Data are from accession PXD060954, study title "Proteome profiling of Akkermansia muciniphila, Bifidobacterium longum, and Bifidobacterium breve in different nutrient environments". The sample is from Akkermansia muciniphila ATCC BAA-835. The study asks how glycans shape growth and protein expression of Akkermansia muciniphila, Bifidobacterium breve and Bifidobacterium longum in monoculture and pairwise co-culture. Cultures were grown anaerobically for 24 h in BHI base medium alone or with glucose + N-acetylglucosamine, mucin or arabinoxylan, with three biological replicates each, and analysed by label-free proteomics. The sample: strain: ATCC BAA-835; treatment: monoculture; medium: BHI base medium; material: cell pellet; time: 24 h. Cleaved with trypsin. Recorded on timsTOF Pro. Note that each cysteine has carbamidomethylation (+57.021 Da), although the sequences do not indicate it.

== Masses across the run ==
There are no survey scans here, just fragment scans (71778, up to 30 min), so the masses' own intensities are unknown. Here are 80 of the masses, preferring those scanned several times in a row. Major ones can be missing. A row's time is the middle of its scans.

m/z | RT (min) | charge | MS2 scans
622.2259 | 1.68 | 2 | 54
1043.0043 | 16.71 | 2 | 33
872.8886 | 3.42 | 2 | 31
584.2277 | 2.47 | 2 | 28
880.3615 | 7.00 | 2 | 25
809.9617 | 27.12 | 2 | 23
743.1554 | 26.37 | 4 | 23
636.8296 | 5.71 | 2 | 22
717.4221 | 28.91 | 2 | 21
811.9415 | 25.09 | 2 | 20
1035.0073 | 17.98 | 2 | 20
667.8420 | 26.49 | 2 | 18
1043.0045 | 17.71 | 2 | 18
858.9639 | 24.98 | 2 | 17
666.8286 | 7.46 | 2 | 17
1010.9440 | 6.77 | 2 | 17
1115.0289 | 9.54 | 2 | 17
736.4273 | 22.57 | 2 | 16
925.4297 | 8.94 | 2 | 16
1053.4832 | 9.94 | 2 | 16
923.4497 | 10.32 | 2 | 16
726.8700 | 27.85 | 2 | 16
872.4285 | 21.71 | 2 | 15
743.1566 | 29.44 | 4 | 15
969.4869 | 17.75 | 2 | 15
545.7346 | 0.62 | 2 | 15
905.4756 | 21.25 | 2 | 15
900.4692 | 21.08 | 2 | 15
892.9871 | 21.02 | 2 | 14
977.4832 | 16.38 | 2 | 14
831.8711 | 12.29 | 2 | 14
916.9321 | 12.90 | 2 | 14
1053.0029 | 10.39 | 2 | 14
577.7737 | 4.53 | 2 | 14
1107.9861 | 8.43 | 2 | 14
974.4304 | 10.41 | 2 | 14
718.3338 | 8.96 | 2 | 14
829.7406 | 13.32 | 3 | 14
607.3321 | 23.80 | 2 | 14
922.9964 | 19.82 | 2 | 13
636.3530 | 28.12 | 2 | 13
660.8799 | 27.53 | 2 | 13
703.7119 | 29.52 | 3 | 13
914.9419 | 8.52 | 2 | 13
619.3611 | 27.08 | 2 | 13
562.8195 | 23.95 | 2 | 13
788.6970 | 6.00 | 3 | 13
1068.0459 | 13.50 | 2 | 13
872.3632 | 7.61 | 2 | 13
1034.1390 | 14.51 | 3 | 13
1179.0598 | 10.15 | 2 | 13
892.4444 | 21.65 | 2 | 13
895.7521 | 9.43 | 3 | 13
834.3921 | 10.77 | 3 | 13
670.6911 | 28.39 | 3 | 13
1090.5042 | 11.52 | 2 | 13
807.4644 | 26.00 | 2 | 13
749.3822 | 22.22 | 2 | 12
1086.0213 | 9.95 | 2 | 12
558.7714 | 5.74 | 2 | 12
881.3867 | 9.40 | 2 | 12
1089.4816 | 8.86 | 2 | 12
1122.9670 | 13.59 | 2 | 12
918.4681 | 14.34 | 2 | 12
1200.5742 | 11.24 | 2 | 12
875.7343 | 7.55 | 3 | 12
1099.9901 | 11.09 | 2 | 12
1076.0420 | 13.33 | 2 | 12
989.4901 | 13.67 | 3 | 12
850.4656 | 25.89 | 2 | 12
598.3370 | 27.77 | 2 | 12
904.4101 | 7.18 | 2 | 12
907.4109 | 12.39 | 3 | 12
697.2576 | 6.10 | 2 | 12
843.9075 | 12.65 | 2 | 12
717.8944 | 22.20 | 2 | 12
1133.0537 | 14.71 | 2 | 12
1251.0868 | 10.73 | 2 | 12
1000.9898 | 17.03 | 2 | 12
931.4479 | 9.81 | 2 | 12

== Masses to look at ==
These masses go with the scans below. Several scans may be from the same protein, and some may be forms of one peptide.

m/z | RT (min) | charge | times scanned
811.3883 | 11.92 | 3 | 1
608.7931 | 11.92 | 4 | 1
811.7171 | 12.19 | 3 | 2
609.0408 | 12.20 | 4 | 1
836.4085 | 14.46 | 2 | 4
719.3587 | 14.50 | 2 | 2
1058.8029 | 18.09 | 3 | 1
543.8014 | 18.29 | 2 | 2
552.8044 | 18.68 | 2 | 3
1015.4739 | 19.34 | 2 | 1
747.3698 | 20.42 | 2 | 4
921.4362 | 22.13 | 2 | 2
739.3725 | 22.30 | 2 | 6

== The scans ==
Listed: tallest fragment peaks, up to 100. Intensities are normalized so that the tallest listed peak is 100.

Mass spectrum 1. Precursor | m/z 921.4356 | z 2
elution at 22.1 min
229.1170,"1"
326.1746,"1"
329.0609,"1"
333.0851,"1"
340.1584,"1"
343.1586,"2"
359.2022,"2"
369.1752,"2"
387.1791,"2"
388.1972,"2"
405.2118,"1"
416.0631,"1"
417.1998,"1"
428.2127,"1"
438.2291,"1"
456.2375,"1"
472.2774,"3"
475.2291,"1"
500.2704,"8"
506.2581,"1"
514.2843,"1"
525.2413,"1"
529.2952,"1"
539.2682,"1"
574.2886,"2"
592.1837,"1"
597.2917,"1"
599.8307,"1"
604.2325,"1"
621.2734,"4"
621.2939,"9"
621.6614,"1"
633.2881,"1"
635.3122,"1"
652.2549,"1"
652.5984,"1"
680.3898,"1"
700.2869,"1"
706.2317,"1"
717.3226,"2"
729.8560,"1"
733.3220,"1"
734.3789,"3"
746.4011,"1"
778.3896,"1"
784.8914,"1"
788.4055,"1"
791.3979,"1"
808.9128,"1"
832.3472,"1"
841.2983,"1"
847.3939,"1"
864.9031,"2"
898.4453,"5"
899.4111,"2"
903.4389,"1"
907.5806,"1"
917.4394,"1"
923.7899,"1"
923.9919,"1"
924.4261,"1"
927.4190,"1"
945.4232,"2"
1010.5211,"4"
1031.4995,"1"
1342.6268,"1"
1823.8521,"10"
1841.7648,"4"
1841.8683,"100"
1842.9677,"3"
Peak labels: 359.2022 (y3), 621.2939 (y5), 734.3789 (y6), 1010.5211 (y8), 1342.6268 (y11), 864.9031 (y15++), 500.2704 (b5), 717.3226 (b7), 832.3472 (b8), 945.4232 (b9), 369.1752 (b4-H2O), 927.4190 (b9-H2O), 472.2774 (a5), 917.4394 (a9), 1841.8683 (precursor)
Best match: IGTDLGCDIYLFDSPR (99%)
Source protein: Phosphoglucomutase/phosphomannomutase alpha/beta/alpha domain I (Amuc_0155, B2ULV5)

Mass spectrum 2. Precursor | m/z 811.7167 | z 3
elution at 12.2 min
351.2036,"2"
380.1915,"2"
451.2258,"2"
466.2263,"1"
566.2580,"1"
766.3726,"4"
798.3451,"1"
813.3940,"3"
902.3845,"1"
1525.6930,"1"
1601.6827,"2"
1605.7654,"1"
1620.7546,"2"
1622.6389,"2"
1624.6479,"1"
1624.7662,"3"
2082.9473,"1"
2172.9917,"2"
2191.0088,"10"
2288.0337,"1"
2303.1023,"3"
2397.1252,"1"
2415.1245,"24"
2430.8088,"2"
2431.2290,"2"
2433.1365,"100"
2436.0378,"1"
Peak labels: 351.2036 (y3), 466.2263 (y4), 902.3845 (y8), 1525.6930 (y14), 1624.7662 (y15), 2191.0088 (y21), 380.1915 (b3), 451.2258 (b4), 566.2580 (b5), 766.3726 (b15++), 2082.9473 (b20), 2172.9917 (y21-H2O), 2433.1365 (precursor)
Best match: ELHADSGVVLTASHNPSHDN[Deamidated]GFK (90%)
Source protein: Phosphoglucomutase/phosphomannomutase alpha/beta/alpha domain I (Amuc_0155, B2ULV5)

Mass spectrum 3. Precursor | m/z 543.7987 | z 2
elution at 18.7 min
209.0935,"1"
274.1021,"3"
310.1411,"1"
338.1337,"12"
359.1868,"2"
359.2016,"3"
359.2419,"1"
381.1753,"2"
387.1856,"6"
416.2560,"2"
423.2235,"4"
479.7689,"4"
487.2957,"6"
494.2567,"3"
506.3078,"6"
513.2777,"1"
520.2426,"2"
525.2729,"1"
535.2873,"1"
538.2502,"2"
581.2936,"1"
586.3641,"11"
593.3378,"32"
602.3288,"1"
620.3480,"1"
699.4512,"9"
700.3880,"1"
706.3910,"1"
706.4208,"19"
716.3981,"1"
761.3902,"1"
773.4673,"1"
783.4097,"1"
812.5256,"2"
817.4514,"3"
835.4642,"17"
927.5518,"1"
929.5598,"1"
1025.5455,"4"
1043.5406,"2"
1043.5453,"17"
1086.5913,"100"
Peak labels: 359.2419 (y3), 506.3078 (y4), 593.3378 (y5), 706.4208 (y6), 835.4642 (y7), 381.1753 (b4), 494.2567 (b5), 581.2936 (b6), 817.4514 (y7-H2O), 535.2873 (precursor-NH3++), 1086.5913 (precursor), 310.1411 (int(T[Dehydrated]PE)), 423.2235 (int(T[Dehydrated]PEI))
Best match: AT[Dehydrated]PEISFAIR (85%)
Source protein: Phosphoglucomutase/phosphomannomutase alpha/beta/alpha domain I (Amuc_0155, B2ULV5)

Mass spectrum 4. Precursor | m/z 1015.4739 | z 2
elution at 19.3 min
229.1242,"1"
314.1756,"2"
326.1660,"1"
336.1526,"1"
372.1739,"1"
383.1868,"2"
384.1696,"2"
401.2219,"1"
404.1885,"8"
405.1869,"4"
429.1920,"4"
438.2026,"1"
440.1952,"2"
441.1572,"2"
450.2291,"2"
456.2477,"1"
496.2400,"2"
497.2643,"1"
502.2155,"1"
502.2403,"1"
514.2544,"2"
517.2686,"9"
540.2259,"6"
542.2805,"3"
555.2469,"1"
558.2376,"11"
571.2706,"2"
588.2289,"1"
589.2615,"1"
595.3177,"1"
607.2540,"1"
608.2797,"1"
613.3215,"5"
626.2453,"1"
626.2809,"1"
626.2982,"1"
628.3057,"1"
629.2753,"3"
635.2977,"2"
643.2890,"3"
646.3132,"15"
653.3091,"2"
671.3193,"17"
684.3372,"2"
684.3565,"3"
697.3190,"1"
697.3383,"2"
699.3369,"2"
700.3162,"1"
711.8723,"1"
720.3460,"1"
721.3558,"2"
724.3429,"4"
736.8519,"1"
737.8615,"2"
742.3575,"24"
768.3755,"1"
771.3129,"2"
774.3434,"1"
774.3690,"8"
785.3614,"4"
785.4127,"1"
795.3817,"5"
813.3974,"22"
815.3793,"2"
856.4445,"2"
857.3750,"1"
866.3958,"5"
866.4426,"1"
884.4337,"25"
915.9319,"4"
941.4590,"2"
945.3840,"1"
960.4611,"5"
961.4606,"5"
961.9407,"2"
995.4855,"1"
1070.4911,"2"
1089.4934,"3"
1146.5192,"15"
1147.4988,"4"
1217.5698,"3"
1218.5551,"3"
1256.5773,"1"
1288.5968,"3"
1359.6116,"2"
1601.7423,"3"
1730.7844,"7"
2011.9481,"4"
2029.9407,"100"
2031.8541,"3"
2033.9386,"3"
Peak labels: 404.1885 (y3), 517.2686 (y4), 646.3132 (y5), 774.3690 (y6), 960.4611 (y7), 1089.4934 (y8), 1146.5192 (y9), 1217.5698 (y10), 1288.5968 (y11), 1359.6116 (y12), 736.8519 (y13++), 1601.7423 (y14), 1730.7844 (y15), 429.1920 (b4), 558.2376 (b5), 671.3193 (b6), 742.3575 (b7), 813.3974 (b8), 884.4337 (b9), 941.4590 (b10), 1070.4911 (b11), 1256.5773 (b12), 628.3057 (y5-H2O), 857.3750 (y15-NH3++), 540.2259 (b5-H2O), 653.3091 (b6-H2O), 724.3429 (b7-H2O), 795.3817 (b8-H2O), 2029.9407 (precursor), 372.1739 (int(EEL)), 961.4606 (y7 isotope)
Best match: EAVEELAAAGEWQELNDR (99%)
Source protein: Phosphoglucomutase/phosphomannomutase alpha/beta/alpha domain I (Amuc_0155, B2ULV5)

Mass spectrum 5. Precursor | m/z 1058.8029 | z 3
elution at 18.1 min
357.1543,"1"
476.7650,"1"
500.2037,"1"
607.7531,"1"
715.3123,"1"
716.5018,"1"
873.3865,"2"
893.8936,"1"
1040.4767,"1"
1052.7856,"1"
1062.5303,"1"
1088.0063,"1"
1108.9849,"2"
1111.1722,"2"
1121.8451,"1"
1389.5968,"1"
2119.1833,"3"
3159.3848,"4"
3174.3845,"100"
Peak labels: 1389.5968 (y12), 873.3865 (y15++), 500.2037 (b5), 1040.4767 (b11), 715.3123 (b14++), 607.7531 (y10-NH3++), 1052.7856 (precursor-H2O+++)
Best match: AEQGNGGVNGRPEYPCVGTACMNYFNVGR (60%)
Source protein: Phosphoglucomutase/phosphomannomutase alpha/beta/alpha domain I (Amuc_0155, B2ULV5), if the peptide is right

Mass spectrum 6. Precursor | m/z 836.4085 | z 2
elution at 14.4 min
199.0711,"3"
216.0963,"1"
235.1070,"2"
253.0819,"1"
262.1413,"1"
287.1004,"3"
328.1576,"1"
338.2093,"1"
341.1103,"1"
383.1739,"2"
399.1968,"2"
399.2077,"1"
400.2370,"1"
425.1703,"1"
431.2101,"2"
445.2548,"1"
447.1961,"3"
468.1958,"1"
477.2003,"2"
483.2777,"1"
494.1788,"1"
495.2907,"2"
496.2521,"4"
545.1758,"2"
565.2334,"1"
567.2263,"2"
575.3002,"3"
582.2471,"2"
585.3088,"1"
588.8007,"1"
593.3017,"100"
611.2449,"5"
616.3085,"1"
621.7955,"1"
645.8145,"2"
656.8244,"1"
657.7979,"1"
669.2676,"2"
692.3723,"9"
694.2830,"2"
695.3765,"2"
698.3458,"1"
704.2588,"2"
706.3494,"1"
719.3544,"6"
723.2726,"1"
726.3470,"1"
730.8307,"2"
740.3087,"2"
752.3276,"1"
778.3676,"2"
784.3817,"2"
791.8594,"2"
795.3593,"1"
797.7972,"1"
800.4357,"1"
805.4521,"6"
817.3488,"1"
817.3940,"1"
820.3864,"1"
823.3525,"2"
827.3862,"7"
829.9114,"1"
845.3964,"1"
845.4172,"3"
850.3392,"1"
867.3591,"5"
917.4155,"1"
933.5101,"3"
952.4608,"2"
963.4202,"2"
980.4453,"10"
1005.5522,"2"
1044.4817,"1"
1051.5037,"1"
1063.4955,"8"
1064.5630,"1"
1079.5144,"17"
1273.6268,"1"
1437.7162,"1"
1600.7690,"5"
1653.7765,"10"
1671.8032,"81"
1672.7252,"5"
Peak labels: 262.1413 (y2), 399.1968 (y3), 496.2521 (y4), 593.3017 (y5), 692.3723 (y6), 805.4521 (y7), 933.5101 (y8), 588.8007 (y11++), 645.8145 (y12++), 1437.7162 (y13), 719.3544 (y13++), 1600.7690 (y14), 235.1070 (b2), 611.2449 (b5), 867.3591 (b8), 980.4453 (b9), 1079.5144 (b10), 1273.6268 (b12), 575.3002 (y5-H2O), 850.3392 (b8-NH3), 963.4202 (b9-NH3), 1671.8032 (precursor), 447.1961 (int(PPHD))
Best match: AYFNDGAQLVPPHDK (99%)
Source protein: Phosphoglucomutase/phosphomannomutase alpha/beta/alpha domain I (Amuc_0155, B2ULV5)

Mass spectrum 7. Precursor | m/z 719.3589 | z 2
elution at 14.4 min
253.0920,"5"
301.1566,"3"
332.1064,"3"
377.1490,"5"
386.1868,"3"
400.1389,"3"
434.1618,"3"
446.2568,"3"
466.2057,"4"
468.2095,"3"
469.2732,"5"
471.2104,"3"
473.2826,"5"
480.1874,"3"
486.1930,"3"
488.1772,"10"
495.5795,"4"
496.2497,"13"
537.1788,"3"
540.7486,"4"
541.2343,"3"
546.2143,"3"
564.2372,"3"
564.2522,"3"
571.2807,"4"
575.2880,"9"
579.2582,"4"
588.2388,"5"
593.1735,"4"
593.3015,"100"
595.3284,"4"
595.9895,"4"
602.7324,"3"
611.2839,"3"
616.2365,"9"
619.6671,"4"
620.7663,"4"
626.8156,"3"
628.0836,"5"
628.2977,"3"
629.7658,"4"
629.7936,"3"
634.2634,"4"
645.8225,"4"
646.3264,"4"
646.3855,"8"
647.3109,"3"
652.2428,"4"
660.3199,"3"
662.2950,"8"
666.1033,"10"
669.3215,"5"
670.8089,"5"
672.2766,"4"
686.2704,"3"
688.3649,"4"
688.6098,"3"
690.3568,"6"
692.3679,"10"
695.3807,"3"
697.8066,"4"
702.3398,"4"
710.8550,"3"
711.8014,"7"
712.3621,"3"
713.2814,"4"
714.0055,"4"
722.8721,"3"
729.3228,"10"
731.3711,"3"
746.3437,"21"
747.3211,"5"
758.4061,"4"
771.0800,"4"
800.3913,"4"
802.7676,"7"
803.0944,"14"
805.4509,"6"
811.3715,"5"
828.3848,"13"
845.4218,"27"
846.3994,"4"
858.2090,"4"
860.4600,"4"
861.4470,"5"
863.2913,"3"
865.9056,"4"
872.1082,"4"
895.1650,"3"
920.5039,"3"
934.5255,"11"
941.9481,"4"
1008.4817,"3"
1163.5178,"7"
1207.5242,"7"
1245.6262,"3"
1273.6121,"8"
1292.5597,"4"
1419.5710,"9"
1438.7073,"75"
Against scan 6, this peptide measures about 234.10 Da lighter. The peaks in common include that scan's y4, y5, y6, y7 and y12++. Shifted by that mass: that scan's b5 to 377.1490 (b3 here), b9 to 746.3437 (b7 here), b10 to 845.4218 (b8 here).
Peak labels: 496.2497 (y4), 593.3015 (y5), 692.3679 (y6), 805.4509 (y7), 645.8225 (y12++), 377.1490 (b3), 434.1618 (b4), 746.3437 (b7), 845.4218 (b8), 575.2880 (y5-H2O), 488.1772 (b5-NH3), 616.2365 (b6-NH3), 729.3228 (b7-NH3), 828.3848 (b8-NH3), 646.3264 (y12++ isotope)
Best match: FNDGAQLVPPHDK (99%)
Source protein: Phosphoglucomutase/phosphomannomutase alpha/beta/alpha domain I (Amuc_0155, B2ULV5)

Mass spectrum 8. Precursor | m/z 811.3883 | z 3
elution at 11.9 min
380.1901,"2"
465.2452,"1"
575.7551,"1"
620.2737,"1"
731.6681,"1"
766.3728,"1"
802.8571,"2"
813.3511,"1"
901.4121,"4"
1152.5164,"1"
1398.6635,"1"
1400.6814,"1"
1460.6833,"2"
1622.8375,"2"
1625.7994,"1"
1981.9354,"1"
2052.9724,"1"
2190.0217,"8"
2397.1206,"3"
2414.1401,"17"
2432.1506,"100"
Compared with scan 2, this peptide measures about 0.99 Da lighter. Recurring here: that scan's b3 and b15++. Moved by the same mass: scan 2's y4 to 465.2452, y8 to 901.4121, y21 to 2190.0217.
Peak labels: 465.2452 (y4), 901.4121 (y8), 1152.5164 (y10), 620.2737 (y11++), 1981.9354 (y19), 2052.9724 (y20), 2190.0217 (y21), 380.1901 (b3), 766.3728 (b15++), 2432.1506 (precursor)
Best match: ELHADSGVVLTASHNPSHDNGFK (90%)
Source protein: Phosphoglucomutase/phosphomannomutase alpha/beta/alpha domain I (Amuc_0155, B2ULV5)

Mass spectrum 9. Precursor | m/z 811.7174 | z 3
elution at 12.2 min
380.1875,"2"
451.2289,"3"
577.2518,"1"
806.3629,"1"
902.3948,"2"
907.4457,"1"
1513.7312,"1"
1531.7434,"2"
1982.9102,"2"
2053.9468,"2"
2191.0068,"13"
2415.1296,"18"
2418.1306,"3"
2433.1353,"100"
Same precursor as scan 2 and at about the same time. Recurring here: that scan's b3, b4, y8 and y21.
Peak labels: 902.3948 (y8), 577.2518 (y10++), 1982.9102 (y19), 2053.9468 (y20), 2191.0068 (y21), 380.1875 (b3), 451.2289 (b4), 1531.7434 (b15), 1513.7312 (b15-H2O), 2433.1353 (precursor)
Best match: ELHADSGVVLTASHNPSHDN[Deamidated]GFK (50%)
Source protein: Phosphoglucomutase/phosphomannomutase alpha/beta/alpha domain I (Amuc_0155, B2ULV5), if the peptide is right

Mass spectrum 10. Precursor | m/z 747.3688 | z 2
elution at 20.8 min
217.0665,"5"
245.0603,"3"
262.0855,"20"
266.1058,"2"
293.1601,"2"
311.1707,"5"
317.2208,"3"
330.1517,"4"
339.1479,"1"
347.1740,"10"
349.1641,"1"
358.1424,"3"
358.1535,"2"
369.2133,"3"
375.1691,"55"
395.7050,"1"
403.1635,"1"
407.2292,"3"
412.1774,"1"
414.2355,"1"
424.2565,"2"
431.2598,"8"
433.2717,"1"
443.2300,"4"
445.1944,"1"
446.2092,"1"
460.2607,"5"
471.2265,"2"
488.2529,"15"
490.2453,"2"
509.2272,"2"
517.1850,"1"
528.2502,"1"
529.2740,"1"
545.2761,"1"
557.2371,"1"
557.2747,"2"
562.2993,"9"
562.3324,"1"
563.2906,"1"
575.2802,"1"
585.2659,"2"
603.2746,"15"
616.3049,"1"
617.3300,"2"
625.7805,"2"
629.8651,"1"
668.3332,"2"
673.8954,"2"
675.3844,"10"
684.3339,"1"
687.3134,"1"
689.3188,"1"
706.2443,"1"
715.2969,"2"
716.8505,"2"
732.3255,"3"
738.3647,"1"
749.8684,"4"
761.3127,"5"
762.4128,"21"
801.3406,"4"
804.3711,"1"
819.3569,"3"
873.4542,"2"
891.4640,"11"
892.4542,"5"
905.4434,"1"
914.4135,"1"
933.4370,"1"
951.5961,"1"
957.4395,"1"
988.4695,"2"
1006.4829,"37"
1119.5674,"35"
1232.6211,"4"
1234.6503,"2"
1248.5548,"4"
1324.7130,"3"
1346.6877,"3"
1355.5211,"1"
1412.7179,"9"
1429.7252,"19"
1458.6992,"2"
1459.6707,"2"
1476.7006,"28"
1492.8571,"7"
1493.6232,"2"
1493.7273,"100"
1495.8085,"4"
Peak labels: 317.2208 (y3), 431.2598 (y4), 562.2993 (y5), 675.3844 (y6), 762.4128 (y7), 891.4640 (y8), 1006.4829 (y9), 1119.5674 (y10), 1346.6877 (y12), 262.0855 (b2), 375.1691 (b3), 488.2529 (b4), 603.2746 (b5), 732.3255 (b6), 819.3569 (b7), 1248.5548 (b11), 414.2355 (y4-NH3), 545.2761 (y5-NH3), 873.4542 (y8-H2O), 988.4695 (y9-H2O), 245.0603 (b2-NH3), 311.1707 (b3-CH4SO), 358.1424 (b3-NH3), 424.2565 (b4-CH4SO), 471.2265 (b4-NH3), 585.2659 (b5-H2O), 715.2969 (b6-NH3), 801.3406 (b7-H2O), 347.1740 (a3), 460.2607 (a4), 575.2802 (a5), 738.3647 (precursor-H2O++), 1493.7273 (precursor), 445.1944 (int(LDES))
Best match: M[Oxidation]NILDESLMNAVK (99%)
Source protein: Phosphoglucomutase/phosphomannomutase alpha/beta/alpha domain I (Amuc_0155, B2ULV5)

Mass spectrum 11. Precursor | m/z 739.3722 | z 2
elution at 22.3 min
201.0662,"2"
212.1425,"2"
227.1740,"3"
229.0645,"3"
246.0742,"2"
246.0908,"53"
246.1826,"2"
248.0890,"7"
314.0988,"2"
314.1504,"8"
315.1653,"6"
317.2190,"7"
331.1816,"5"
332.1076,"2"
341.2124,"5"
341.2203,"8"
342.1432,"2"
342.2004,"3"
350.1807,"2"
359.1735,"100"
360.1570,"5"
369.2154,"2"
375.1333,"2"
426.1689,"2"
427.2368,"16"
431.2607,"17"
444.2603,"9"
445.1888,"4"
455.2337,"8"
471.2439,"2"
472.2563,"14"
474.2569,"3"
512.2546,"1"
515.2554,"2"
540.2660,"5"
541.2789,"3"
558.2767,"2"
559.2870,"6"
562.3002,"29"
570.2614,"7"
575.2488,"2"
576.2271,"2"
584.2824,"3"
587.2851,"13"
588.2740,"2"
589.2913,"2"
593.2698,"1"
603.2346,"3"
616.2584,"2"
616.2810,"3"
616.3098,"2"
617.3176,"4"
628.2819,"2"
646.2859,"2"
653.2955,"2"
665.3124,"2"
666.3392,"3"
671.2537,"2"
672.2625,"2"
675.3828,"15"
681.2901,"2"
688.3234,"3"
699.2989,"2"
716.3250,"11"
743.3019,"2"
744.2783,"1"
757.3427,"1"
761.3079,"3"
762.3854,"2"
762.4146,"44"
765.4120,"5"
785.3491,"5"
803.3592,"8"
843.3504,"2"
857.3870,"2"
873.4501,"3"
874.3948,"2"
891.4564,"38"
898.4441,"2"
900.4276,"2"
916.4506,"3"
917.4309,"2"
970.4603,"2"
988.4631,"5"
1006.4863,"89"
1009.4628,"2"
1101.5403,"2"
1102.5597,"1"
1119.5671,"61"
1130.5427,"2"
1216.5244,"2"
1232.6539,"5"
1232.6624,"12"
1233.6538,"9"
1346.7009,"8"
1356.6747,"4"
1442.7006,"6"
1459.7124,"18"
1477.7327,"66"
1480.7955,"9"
Relative to scan 10, this peptide measures about 15.99 Da lighter. Recurring here: scan 10's y4, y5, y6, y7, y8, y9, y10 and y12. Shifted by that mass: scan 10's b2 to 246.0908, b3 to 359.1735, b4 to 472.2563, b5 to 587.2851, b6 to 716.3250.
Peak labels: 246.1826 (y2), 317.2190 (y3), 431.2607 (y4), 562.3002 (y5), 675.3828 (y6), 762.4146 (y7), 891.4564 (y8), 1006.4863 (y9), 1119.5671 (y10), 1232.6539 (y11), 1346.7009 (y12), 246.0908 (b2), 359.1735 (b3), 472.2563 (b4), 587.2851 (b5), 716.3250 (b6), 803.3592 (b7), 916.4506 (b8), 873.4501 (y8-H2O), 988.4631 (y9-H2O), 1101.5403 (y10-H2O), 1102.5597 (y10-NH3), 229.0645 (b2-NH3), 342.1432 (b3-NH3), 455.2337 (b4-NH3), 570.2614 (b5-NH3), 699.2989 (b6-NH3), 785.3491 (b7-H2O), 898.4441 (b8-H2O), 331.1816 (a3), 444.2603 (a4), 559.2870 (a5), 1477.7327 (precursor), 227.1740 (int(IL)), 314.0988 (int(DES-H2O)), 332.1076 (int(DES)), 341.2203 (int(NIL)), 342.2004 (int(ILD)), 445.1888 (int(LDES)), 471.2439 (int(ILDE))
Best match: MNILDESLMNAVK (99%)
Source protein: Phosphoglucomutase/phosphomannomutase alpha/beta/alpha domain I (Amuc_0155, B2ULV5)

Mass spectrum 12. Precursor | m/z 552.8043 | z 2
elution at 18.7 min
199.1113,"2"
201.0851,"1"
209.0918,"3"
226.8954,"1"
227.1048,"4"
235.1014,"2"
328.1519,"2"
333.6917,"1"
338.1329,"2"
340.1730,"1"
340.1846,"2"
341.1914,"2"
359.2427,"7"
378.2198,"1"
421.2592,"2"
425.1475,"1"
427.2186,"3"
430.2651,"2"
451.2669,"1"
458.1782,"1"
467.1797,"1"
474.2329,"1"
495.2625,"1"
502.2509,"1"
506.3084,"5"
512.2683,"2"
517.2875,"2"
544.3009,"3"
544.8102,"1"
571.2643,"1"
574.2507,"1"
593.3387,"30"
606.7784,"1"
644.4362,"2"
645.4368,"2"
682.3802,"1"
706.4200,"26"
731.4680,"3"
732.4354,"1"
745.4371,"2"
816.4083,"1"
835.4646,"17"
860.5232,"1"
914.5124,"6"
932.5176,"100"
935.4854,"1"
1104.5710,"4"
Compared with scan 3, the neutral mass is about 18.01 Da heavier. The peaks in common include scan 3's y3, y4, y5, y6 and y7. Shifted by that mass: scan 3's b5 to 512.2683.
Peak labels: 359.2427 (y3), 506.3084 (y4), 593.3387 (y5), 706.4200 (y6), 835.4646 (y7), 932.5176 (y8), 517.2875 (y9++), 512.2683 (b5), 914.5124 (y8-H2O), 544.3009 (precursor-NH3++), 328.1519 (int(TPE)), 340.1846 (int(PEI)), 427.2186 (int(PEIS))
Best match: ATPEISFAIR (99%)
Source protein: Phosphoglucomutase/phosphomannomutase alpha/beta/alpha domain I (Amuc_0155, B2ULV5)

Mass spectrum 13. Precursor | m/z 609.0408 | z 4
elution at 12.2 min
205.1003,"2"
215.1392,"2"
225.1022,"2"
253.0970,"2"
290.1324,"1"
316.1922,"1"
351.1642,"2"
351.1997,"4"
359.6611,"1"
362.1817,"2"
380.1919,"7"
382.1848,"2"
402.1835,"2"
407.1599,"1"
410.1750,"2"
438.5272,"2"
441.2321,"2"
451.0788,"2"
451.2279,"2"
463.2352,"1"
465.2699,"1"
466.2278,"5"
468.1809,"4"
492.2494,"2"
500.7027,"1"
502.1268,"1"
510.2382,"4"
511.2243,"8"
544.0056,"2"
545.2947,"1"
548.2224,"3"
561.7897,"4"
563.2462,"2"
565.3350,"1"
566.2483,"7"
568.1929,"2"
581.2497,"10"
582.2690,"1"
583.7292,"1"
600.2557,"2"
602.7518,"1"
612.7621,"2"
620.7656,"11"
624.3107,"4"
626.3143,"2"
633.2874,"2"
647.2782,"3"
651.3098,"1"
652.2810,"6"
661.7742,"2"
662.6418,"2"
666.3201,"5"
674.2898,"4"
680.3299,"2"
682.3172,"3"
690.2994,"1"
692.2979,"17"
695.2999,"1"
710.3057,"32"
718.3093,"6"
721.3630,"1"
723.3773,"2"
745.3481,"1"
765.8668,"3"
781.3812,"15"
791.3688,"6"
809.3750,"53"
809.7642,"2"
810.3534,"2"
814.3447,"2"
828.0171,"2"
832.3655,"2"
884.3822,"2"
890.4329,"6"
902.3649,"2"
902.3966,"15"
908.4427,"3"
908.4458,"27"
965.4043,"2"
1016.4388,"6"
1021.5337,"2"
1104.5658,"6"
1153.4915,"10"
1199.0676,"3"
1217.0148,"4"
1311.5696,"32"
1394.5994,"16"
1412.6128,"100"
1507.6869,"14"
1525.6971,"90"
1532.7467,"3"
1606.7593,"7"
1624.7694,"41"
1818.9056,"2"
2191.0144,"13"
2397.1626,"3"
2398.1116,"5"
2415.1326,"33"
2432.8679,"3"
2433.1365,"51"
The same neutral mass as scan 2, at another charge and at about the same time. The peaks in common include that scan's b4, b5, y3, y4, y8, y14, y15 and y21.
Peak labels: 351.1997 (y3), 466.2278 (y4), 581.2497 (y5), 718.3093 (y6), 359.6611 (y6++), 902.3966 (y8), 1016.4388 (y9), 1153.4915 (y10), 620.7656 (y11++), 1311.5696 (y12), 1412.6128 (y13), 1525.6971 (y14), 1624.7694 (y15), 2191.0144 (y21), 380.1919 (b3), 451.2279 (b4), 566.2483 (b5), 710.3057 (b7), 809.3750 (b8), 908.4458 (b9), 1021.5337 (b10), 561.7897 (b11++), 225.1022 (y4-NH3++), 563.2462 (y5-H2O), 884.3822 (y8-H2O), 647.2782 (y12-H2O++), 1394.5994 (y13-H2O), 1507.6869 (y14-H2O), 1606.7593 (y15-H2O), 362.1817 (b3-H2O), 692.2979 (b7-H2O), 791.3688 (b8-H2O), 890.4329 (b9-H2O), 1104.5658 (b11-H2O), 215.1392 (a2), 682.3172 (a7), 781.3812 (a8), 2433.1365 (precursor), 410.1750 (int(ASHN))
Best match: ELHADSGVVLTASHNPSHDN[Deamidated]GFK (98%)
Source protein: Phosphoglucomutase/phosphomannomutase alpha/beta/alpha domain I (Amuc_0155, B2ULV5)

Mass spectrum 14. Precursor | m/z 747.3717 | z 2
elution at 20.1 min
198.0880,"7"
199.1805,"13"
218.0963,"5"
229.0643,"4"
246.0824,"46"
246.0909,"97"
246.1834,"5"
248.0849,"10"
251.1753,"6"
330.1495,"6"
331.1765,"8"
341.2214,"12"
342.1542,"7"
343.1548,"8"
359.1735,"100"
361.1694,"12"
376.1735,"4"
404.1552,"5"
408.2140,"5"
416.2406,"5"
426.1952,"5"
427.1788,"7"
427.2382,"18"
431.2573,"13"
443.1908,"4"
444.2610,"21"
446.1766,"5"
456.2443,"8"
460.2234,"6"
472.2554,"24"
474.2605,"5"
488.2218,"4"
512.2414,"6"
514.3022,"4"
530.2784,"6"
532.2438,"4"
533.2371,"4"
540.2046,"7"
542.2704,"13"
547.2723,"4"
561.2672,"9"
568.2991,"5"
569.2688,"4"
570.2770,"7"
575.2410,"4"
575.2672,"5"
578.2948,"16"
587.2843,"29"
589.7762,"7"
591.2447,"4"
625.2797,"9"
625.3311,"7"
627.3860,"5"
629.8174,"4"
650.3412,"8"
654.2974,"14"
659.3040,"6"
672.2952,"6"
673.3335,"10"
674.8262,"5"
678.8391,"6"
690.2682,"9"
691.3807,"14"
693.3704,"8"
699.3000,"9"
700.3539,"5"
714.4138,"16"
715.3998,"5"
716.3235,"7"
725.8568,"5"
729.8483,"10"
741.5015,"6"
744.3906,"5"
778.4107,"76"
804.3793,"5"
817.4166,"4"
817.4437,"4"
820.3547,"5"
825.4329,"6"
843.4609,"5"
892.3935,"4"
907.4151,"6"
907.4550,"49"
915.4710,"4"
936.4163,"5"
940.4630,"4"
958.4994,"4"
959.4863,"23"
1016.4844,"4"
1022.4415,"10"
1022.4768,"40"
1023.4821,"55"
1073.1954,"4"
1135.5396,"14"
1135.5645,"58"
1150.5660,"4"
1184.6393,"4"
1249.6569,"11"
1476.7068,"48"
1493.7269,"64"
Compared with scan 11, this peptide measures about 16.00 Da heavier. The peaks in common include that scan's b2, b3, b4, b5, b6, y2 and y4. Shifted by that mass: scan 11's y5 to 578.2948, y6 to 691.3807, y7 to 778.4107, y8 to 907.4550, y9 to 1022.4768.
Peak labels: 246.1834 (y2), 431.2573 (y4), 578.2948 (y5), 691.3807 (y6), 778.4107 (y7), 907.4550 (y8), 1022.4768 (y9), 1135.5645 (y10), 246.0909 (b2), 359.1735 (b3), 472.2554 (b4), 587.2843 (b5), 716.3235 (b6), 561.2672 (y5-NH3), 714.4138 (y7-CH4SO), 673.3335 (y12-NH3++), 229.0643 (b2-NH3), 569.2688 (b5-H2O), 699.3000 (b6-NH3), 218.0963 (a2), 331.1765 (a3), 444.2610 (a4), 1493.7269 (precursor), 456.2443 (int(NILD))
Best match: MNILDESLM[Oxidation]NAVK (99%)
Source protein: Phosphoglucomutase/phosphomannomutase alpha/beta/alpha domain I (Amuc_0155, B2ULV5)

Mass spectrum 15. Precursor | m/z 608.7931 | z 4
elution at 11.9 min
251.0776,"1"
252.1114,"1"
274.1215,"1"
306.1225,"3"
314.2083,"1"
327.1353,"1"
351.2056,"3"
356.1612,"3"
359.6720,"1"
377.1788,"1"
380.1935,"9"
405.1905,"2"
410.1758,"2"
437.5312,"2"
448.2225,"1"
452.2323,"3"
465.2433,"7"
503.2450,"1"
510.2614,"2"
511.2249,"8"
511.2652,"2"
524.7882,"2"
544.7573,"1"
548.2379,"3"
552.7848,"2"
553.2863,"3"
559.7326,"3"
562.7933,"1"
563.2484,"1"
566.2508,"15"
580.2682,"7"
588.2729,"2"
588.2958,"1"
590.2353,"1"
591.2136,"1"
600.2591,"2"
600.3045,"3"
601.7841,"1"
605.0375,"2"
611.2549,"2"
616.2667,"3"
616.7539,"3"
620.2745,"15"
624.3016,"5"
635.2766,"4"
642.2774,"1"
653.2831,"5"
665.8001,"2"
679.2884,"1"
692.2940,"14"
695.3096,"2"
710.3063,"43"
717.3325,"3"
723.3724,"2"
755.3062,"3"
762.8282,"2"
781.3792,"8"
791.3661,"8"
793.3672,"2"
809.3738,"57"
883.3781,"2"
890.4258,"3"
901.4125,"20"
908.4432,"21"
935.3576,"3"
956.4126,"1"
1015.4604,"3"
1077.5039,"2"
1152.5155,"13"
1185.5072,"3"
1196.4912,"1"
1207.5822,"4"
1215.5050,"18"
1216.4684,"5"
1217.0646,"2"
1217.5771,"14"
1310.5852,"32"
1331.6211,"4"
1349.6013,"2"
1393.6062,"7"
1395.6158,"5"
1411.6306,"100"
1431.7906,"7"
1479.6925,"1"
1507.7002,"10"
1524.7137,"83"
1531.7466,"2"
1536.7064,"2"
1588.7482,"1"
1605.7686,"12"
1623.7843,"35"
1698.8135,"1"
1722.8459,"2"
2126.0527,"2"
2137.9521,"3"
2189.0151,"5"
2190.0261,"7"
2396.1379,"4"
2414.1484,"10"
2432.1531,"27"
Same neutral mass as scan 8, at another charge and at about the same time. Shared peaks include scan 8's b3, y4, y8, y10, y11++ and y21.
Peak labels: 351.2056 (y3), 465.2433 (y4), 580.2682 (y5), 717.3325 (y6), 901.4125 (y8), 1015.4604 (y9), 1152.5155 (y10), 620.2745 (y11++), 1310.5852 (y12), 437.5312 (y12+++), 1411.6306 (y13), 1524.7137 (y14), 1623.7843 (y15), 1722.8459 (y16), 890.4258 (y17++), 2190.0261 (y21), 380.1935 (b3), 566.2508 (b5), 653.2831 (b6), 710.3063 (b7), 809.3738 (b8), 405.1905 (b8++), 908.4432 (b9), 511.2652 (b10++), 1531.7466 (b15), 448.2225 (y4-NH3), 563.2484 (y5-NH3), 1393.6062 (y13-H2O), 1507.7002 (y14-NH3), 1605.7686 (y15-H2O), 548.2379 (b5-H2O), 635.2766 (b6-H2O), 692.2940 (b7-H2O), 791.3661 (b8-H2O), 552.7848 (b11-H2O++), 588.2958 (b12-H2O++), 1698.8135 (b17-NH3), 781.3792 (a8), 2432.1531 (precursor), 314.2083 (int(VLT)), 410.1758 (int(ASHN))
Best match: ELHADSGVVLTASHNPSHDNGFK (99%)
Source protein: Phosphoglucomutase/phosphomannomutase alpha/beta/alpha domain I (Amuc_0155, B2ULV5)

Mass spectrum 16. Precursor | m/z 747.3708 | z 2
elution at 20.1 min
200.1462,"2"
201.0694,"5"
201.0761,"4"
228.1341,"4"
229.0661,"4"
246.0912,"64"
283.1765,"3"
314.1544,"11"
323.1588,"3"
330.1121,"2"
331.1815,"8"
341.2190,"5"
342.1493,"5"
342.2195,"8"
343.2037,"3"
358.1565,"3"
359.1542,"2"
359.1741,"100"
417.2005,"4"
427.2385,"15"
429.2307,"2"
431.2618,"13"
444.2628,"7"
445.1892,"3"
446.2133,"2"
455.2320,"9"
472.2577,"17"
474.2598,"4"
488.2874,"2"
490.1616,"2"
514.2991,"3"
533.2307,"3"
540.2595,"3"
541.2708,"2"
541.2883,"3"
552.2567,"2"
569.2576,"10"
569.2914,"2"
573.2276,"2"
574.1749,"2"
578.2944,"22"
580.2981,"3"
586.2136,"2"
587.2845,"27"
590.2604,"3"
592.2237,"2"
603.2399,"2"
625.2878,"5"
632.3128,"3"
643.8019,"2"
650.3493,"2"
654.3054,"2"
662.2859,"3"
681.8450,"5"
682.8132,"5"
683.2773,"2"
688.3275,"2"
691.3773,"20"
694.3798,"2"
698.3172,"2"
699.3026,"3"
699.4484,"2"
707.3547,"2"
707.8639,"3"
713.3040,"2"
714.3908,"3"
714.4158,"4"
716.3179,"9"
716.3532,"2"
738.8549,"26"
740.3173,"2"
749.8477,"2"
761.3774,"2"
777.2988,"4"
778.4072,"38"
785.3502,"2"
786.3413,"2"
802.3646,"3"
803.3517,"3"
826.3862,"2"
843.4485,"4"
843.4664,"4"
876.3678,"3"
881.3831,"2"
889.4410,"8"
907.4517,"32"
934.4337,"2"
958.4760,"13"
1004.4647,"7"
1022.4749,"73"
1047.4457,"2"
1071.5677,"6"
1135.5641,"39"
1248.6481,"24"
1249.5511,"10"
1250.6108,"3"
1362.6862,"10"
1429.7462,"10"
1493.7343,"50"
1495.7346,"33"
The same precursor as scan 14 and at about the same time. The peaks in common include scan 14's b6, y4, y5, y6, y7, y8, y9 and y10.
Peak labels: 431.2618 (y4), 578.2944 (y5), 691.3773 (y6), 778.4072 (y7), 907.4517 (y8), 1022.4749 (y9), 1135.5641 (y10), 1248.6481 (y11), 1362.6862 (y12), 681.8450 (y12++), 246.0912 (b2), 359.1741 (b3), 472.2577 (b4), 587.2845 (b5), 716.3179 (b6), 803.3517 (b7), 514.2991 (y5-CH4SO), 714.4158 (y7-CH4SO), 761.3774 (y7-NH3), 843.4485 (y8-CH4SO), 889.4410 (y8-H2O), 958.4760 (y9-CH4SO), 1004.4647 (y9-H2O), 1071.5677 (y10-CH4SO), 229.0661 (b2-NH3), 342.1493 (b3-NH3), 455.2320 (b4-NH3), 698.3172 (b6-H2O), 699.3026 (b6-NH3), 785.3502 (b7-H2O), 786.3413 (b7-NH3), 331.1815 (a3), 444.2628 (a4), 688.3275 (a6), 738.8549 (precursor-NH3++), 1493.7343 (precursor), 228.1341 (int(NI)), 341.2190 (int(NIL)), 358.1565 (int(LDE)), 445.1892 (int(LDES))
Best match: MNILDESLM[Oxidation]NAVK (99%)
Source protein: Phosphoglucomutase/phosphomannomutase alpha/beta/alpha domain I (Amuc_0155, B2ULV5)

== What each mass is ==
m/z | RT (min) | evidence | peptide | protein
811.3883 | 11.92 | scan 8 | ELHADSGVVLTASHNPSHDNGFK | Phosphoglucomutase/phosphomannomutase alpha/beta/alpha domain I (B2ULV5)
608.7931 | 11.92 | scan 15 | ELHADSGVVLTASHNPSHDNGFK | Phosphoglucomutase/phosphomannomutase alpha/beta/alpha domain I (B2ULV5)
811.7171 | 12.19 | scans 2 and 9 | ELHADSGVVLTASHNPSHDN[Deamidated]GFK | Phosphoglucomutase/phosphomannomutase alpha/beta/alpha domain I (B2ULV5)
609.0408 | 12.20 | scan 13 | ELHADSGVVLTASHNPSHDN[Deamidated]GFK | Phosphoglucomutase/phosphomannomutase alpha/beta/alpha domain I (B2ULV5)
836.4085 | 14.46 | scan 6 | AYFNDGAQLVPPHDK | Phosphoglucomutase/phosphomannomutase alpha/beta/alpha domain I (B2ULV5)
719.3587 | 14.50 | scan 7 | FNDGAQLVPPHDK | Phosphoglucomutase/phosphomannomutase alpha/beta/alpha domain I (B2ULV5)
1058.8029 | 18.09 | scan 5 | AEQGNGGVNGRPEYPCVGTACMNYFNVGR (uncertain) | Phosphoglucomutase/phosphomannomutase alpha/beta/alpha domain I (B2ULV5), if the peptide is right
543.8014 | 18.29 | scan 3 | AT[Dehydrated]PEISFAIR | Phosphoglucomutase/phosphomannomutase alpha/beta/alpha domain I (B2ULV5)
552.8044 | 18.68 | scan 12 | ATPEISFAIR | Phosphoglucomutase/phosphomannomutase alpha/beta/alpha domain I (B2ULV5)
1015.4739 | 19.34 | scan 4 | EAVEELAAAGEWQELNDR | Phosphoglucomutase/phosphomannomutase alpha/beta/alpha domain I (B2ULV5)
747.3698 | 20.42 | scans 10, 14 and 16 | M[Oxidation]NILDESLMNAVK | Phosphoglucomutase/phosphomannomutase alpha/beta/alpha domain I (B2ULV5)
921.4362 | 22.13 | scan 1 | IGTDLGCDIYLFDSPR | Phosphoglucomutase/phosphomannomutase alpha/beta/alpha domain I (B2ULV5)
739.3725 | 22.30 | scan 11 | MNILDESLMNAVK | Phosphoglucomutase/phosphomannomutase alpha/beta/alpha domain I (B2ULV5)

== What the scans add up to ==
- Scans 1, 2, 3, 4, 6, 7, 8, 10, 11, 12, 13, 14, 15 and 16: 7 peptides of Phosphoglucomutase/phosphomannomutase alpha/beta/alpha domain I (Amuc_0155, B2ULV5). These scans cover residues 8-20, 46-63 and 159-222 of its 651 residues. Scans 5 and 9 may belong here too.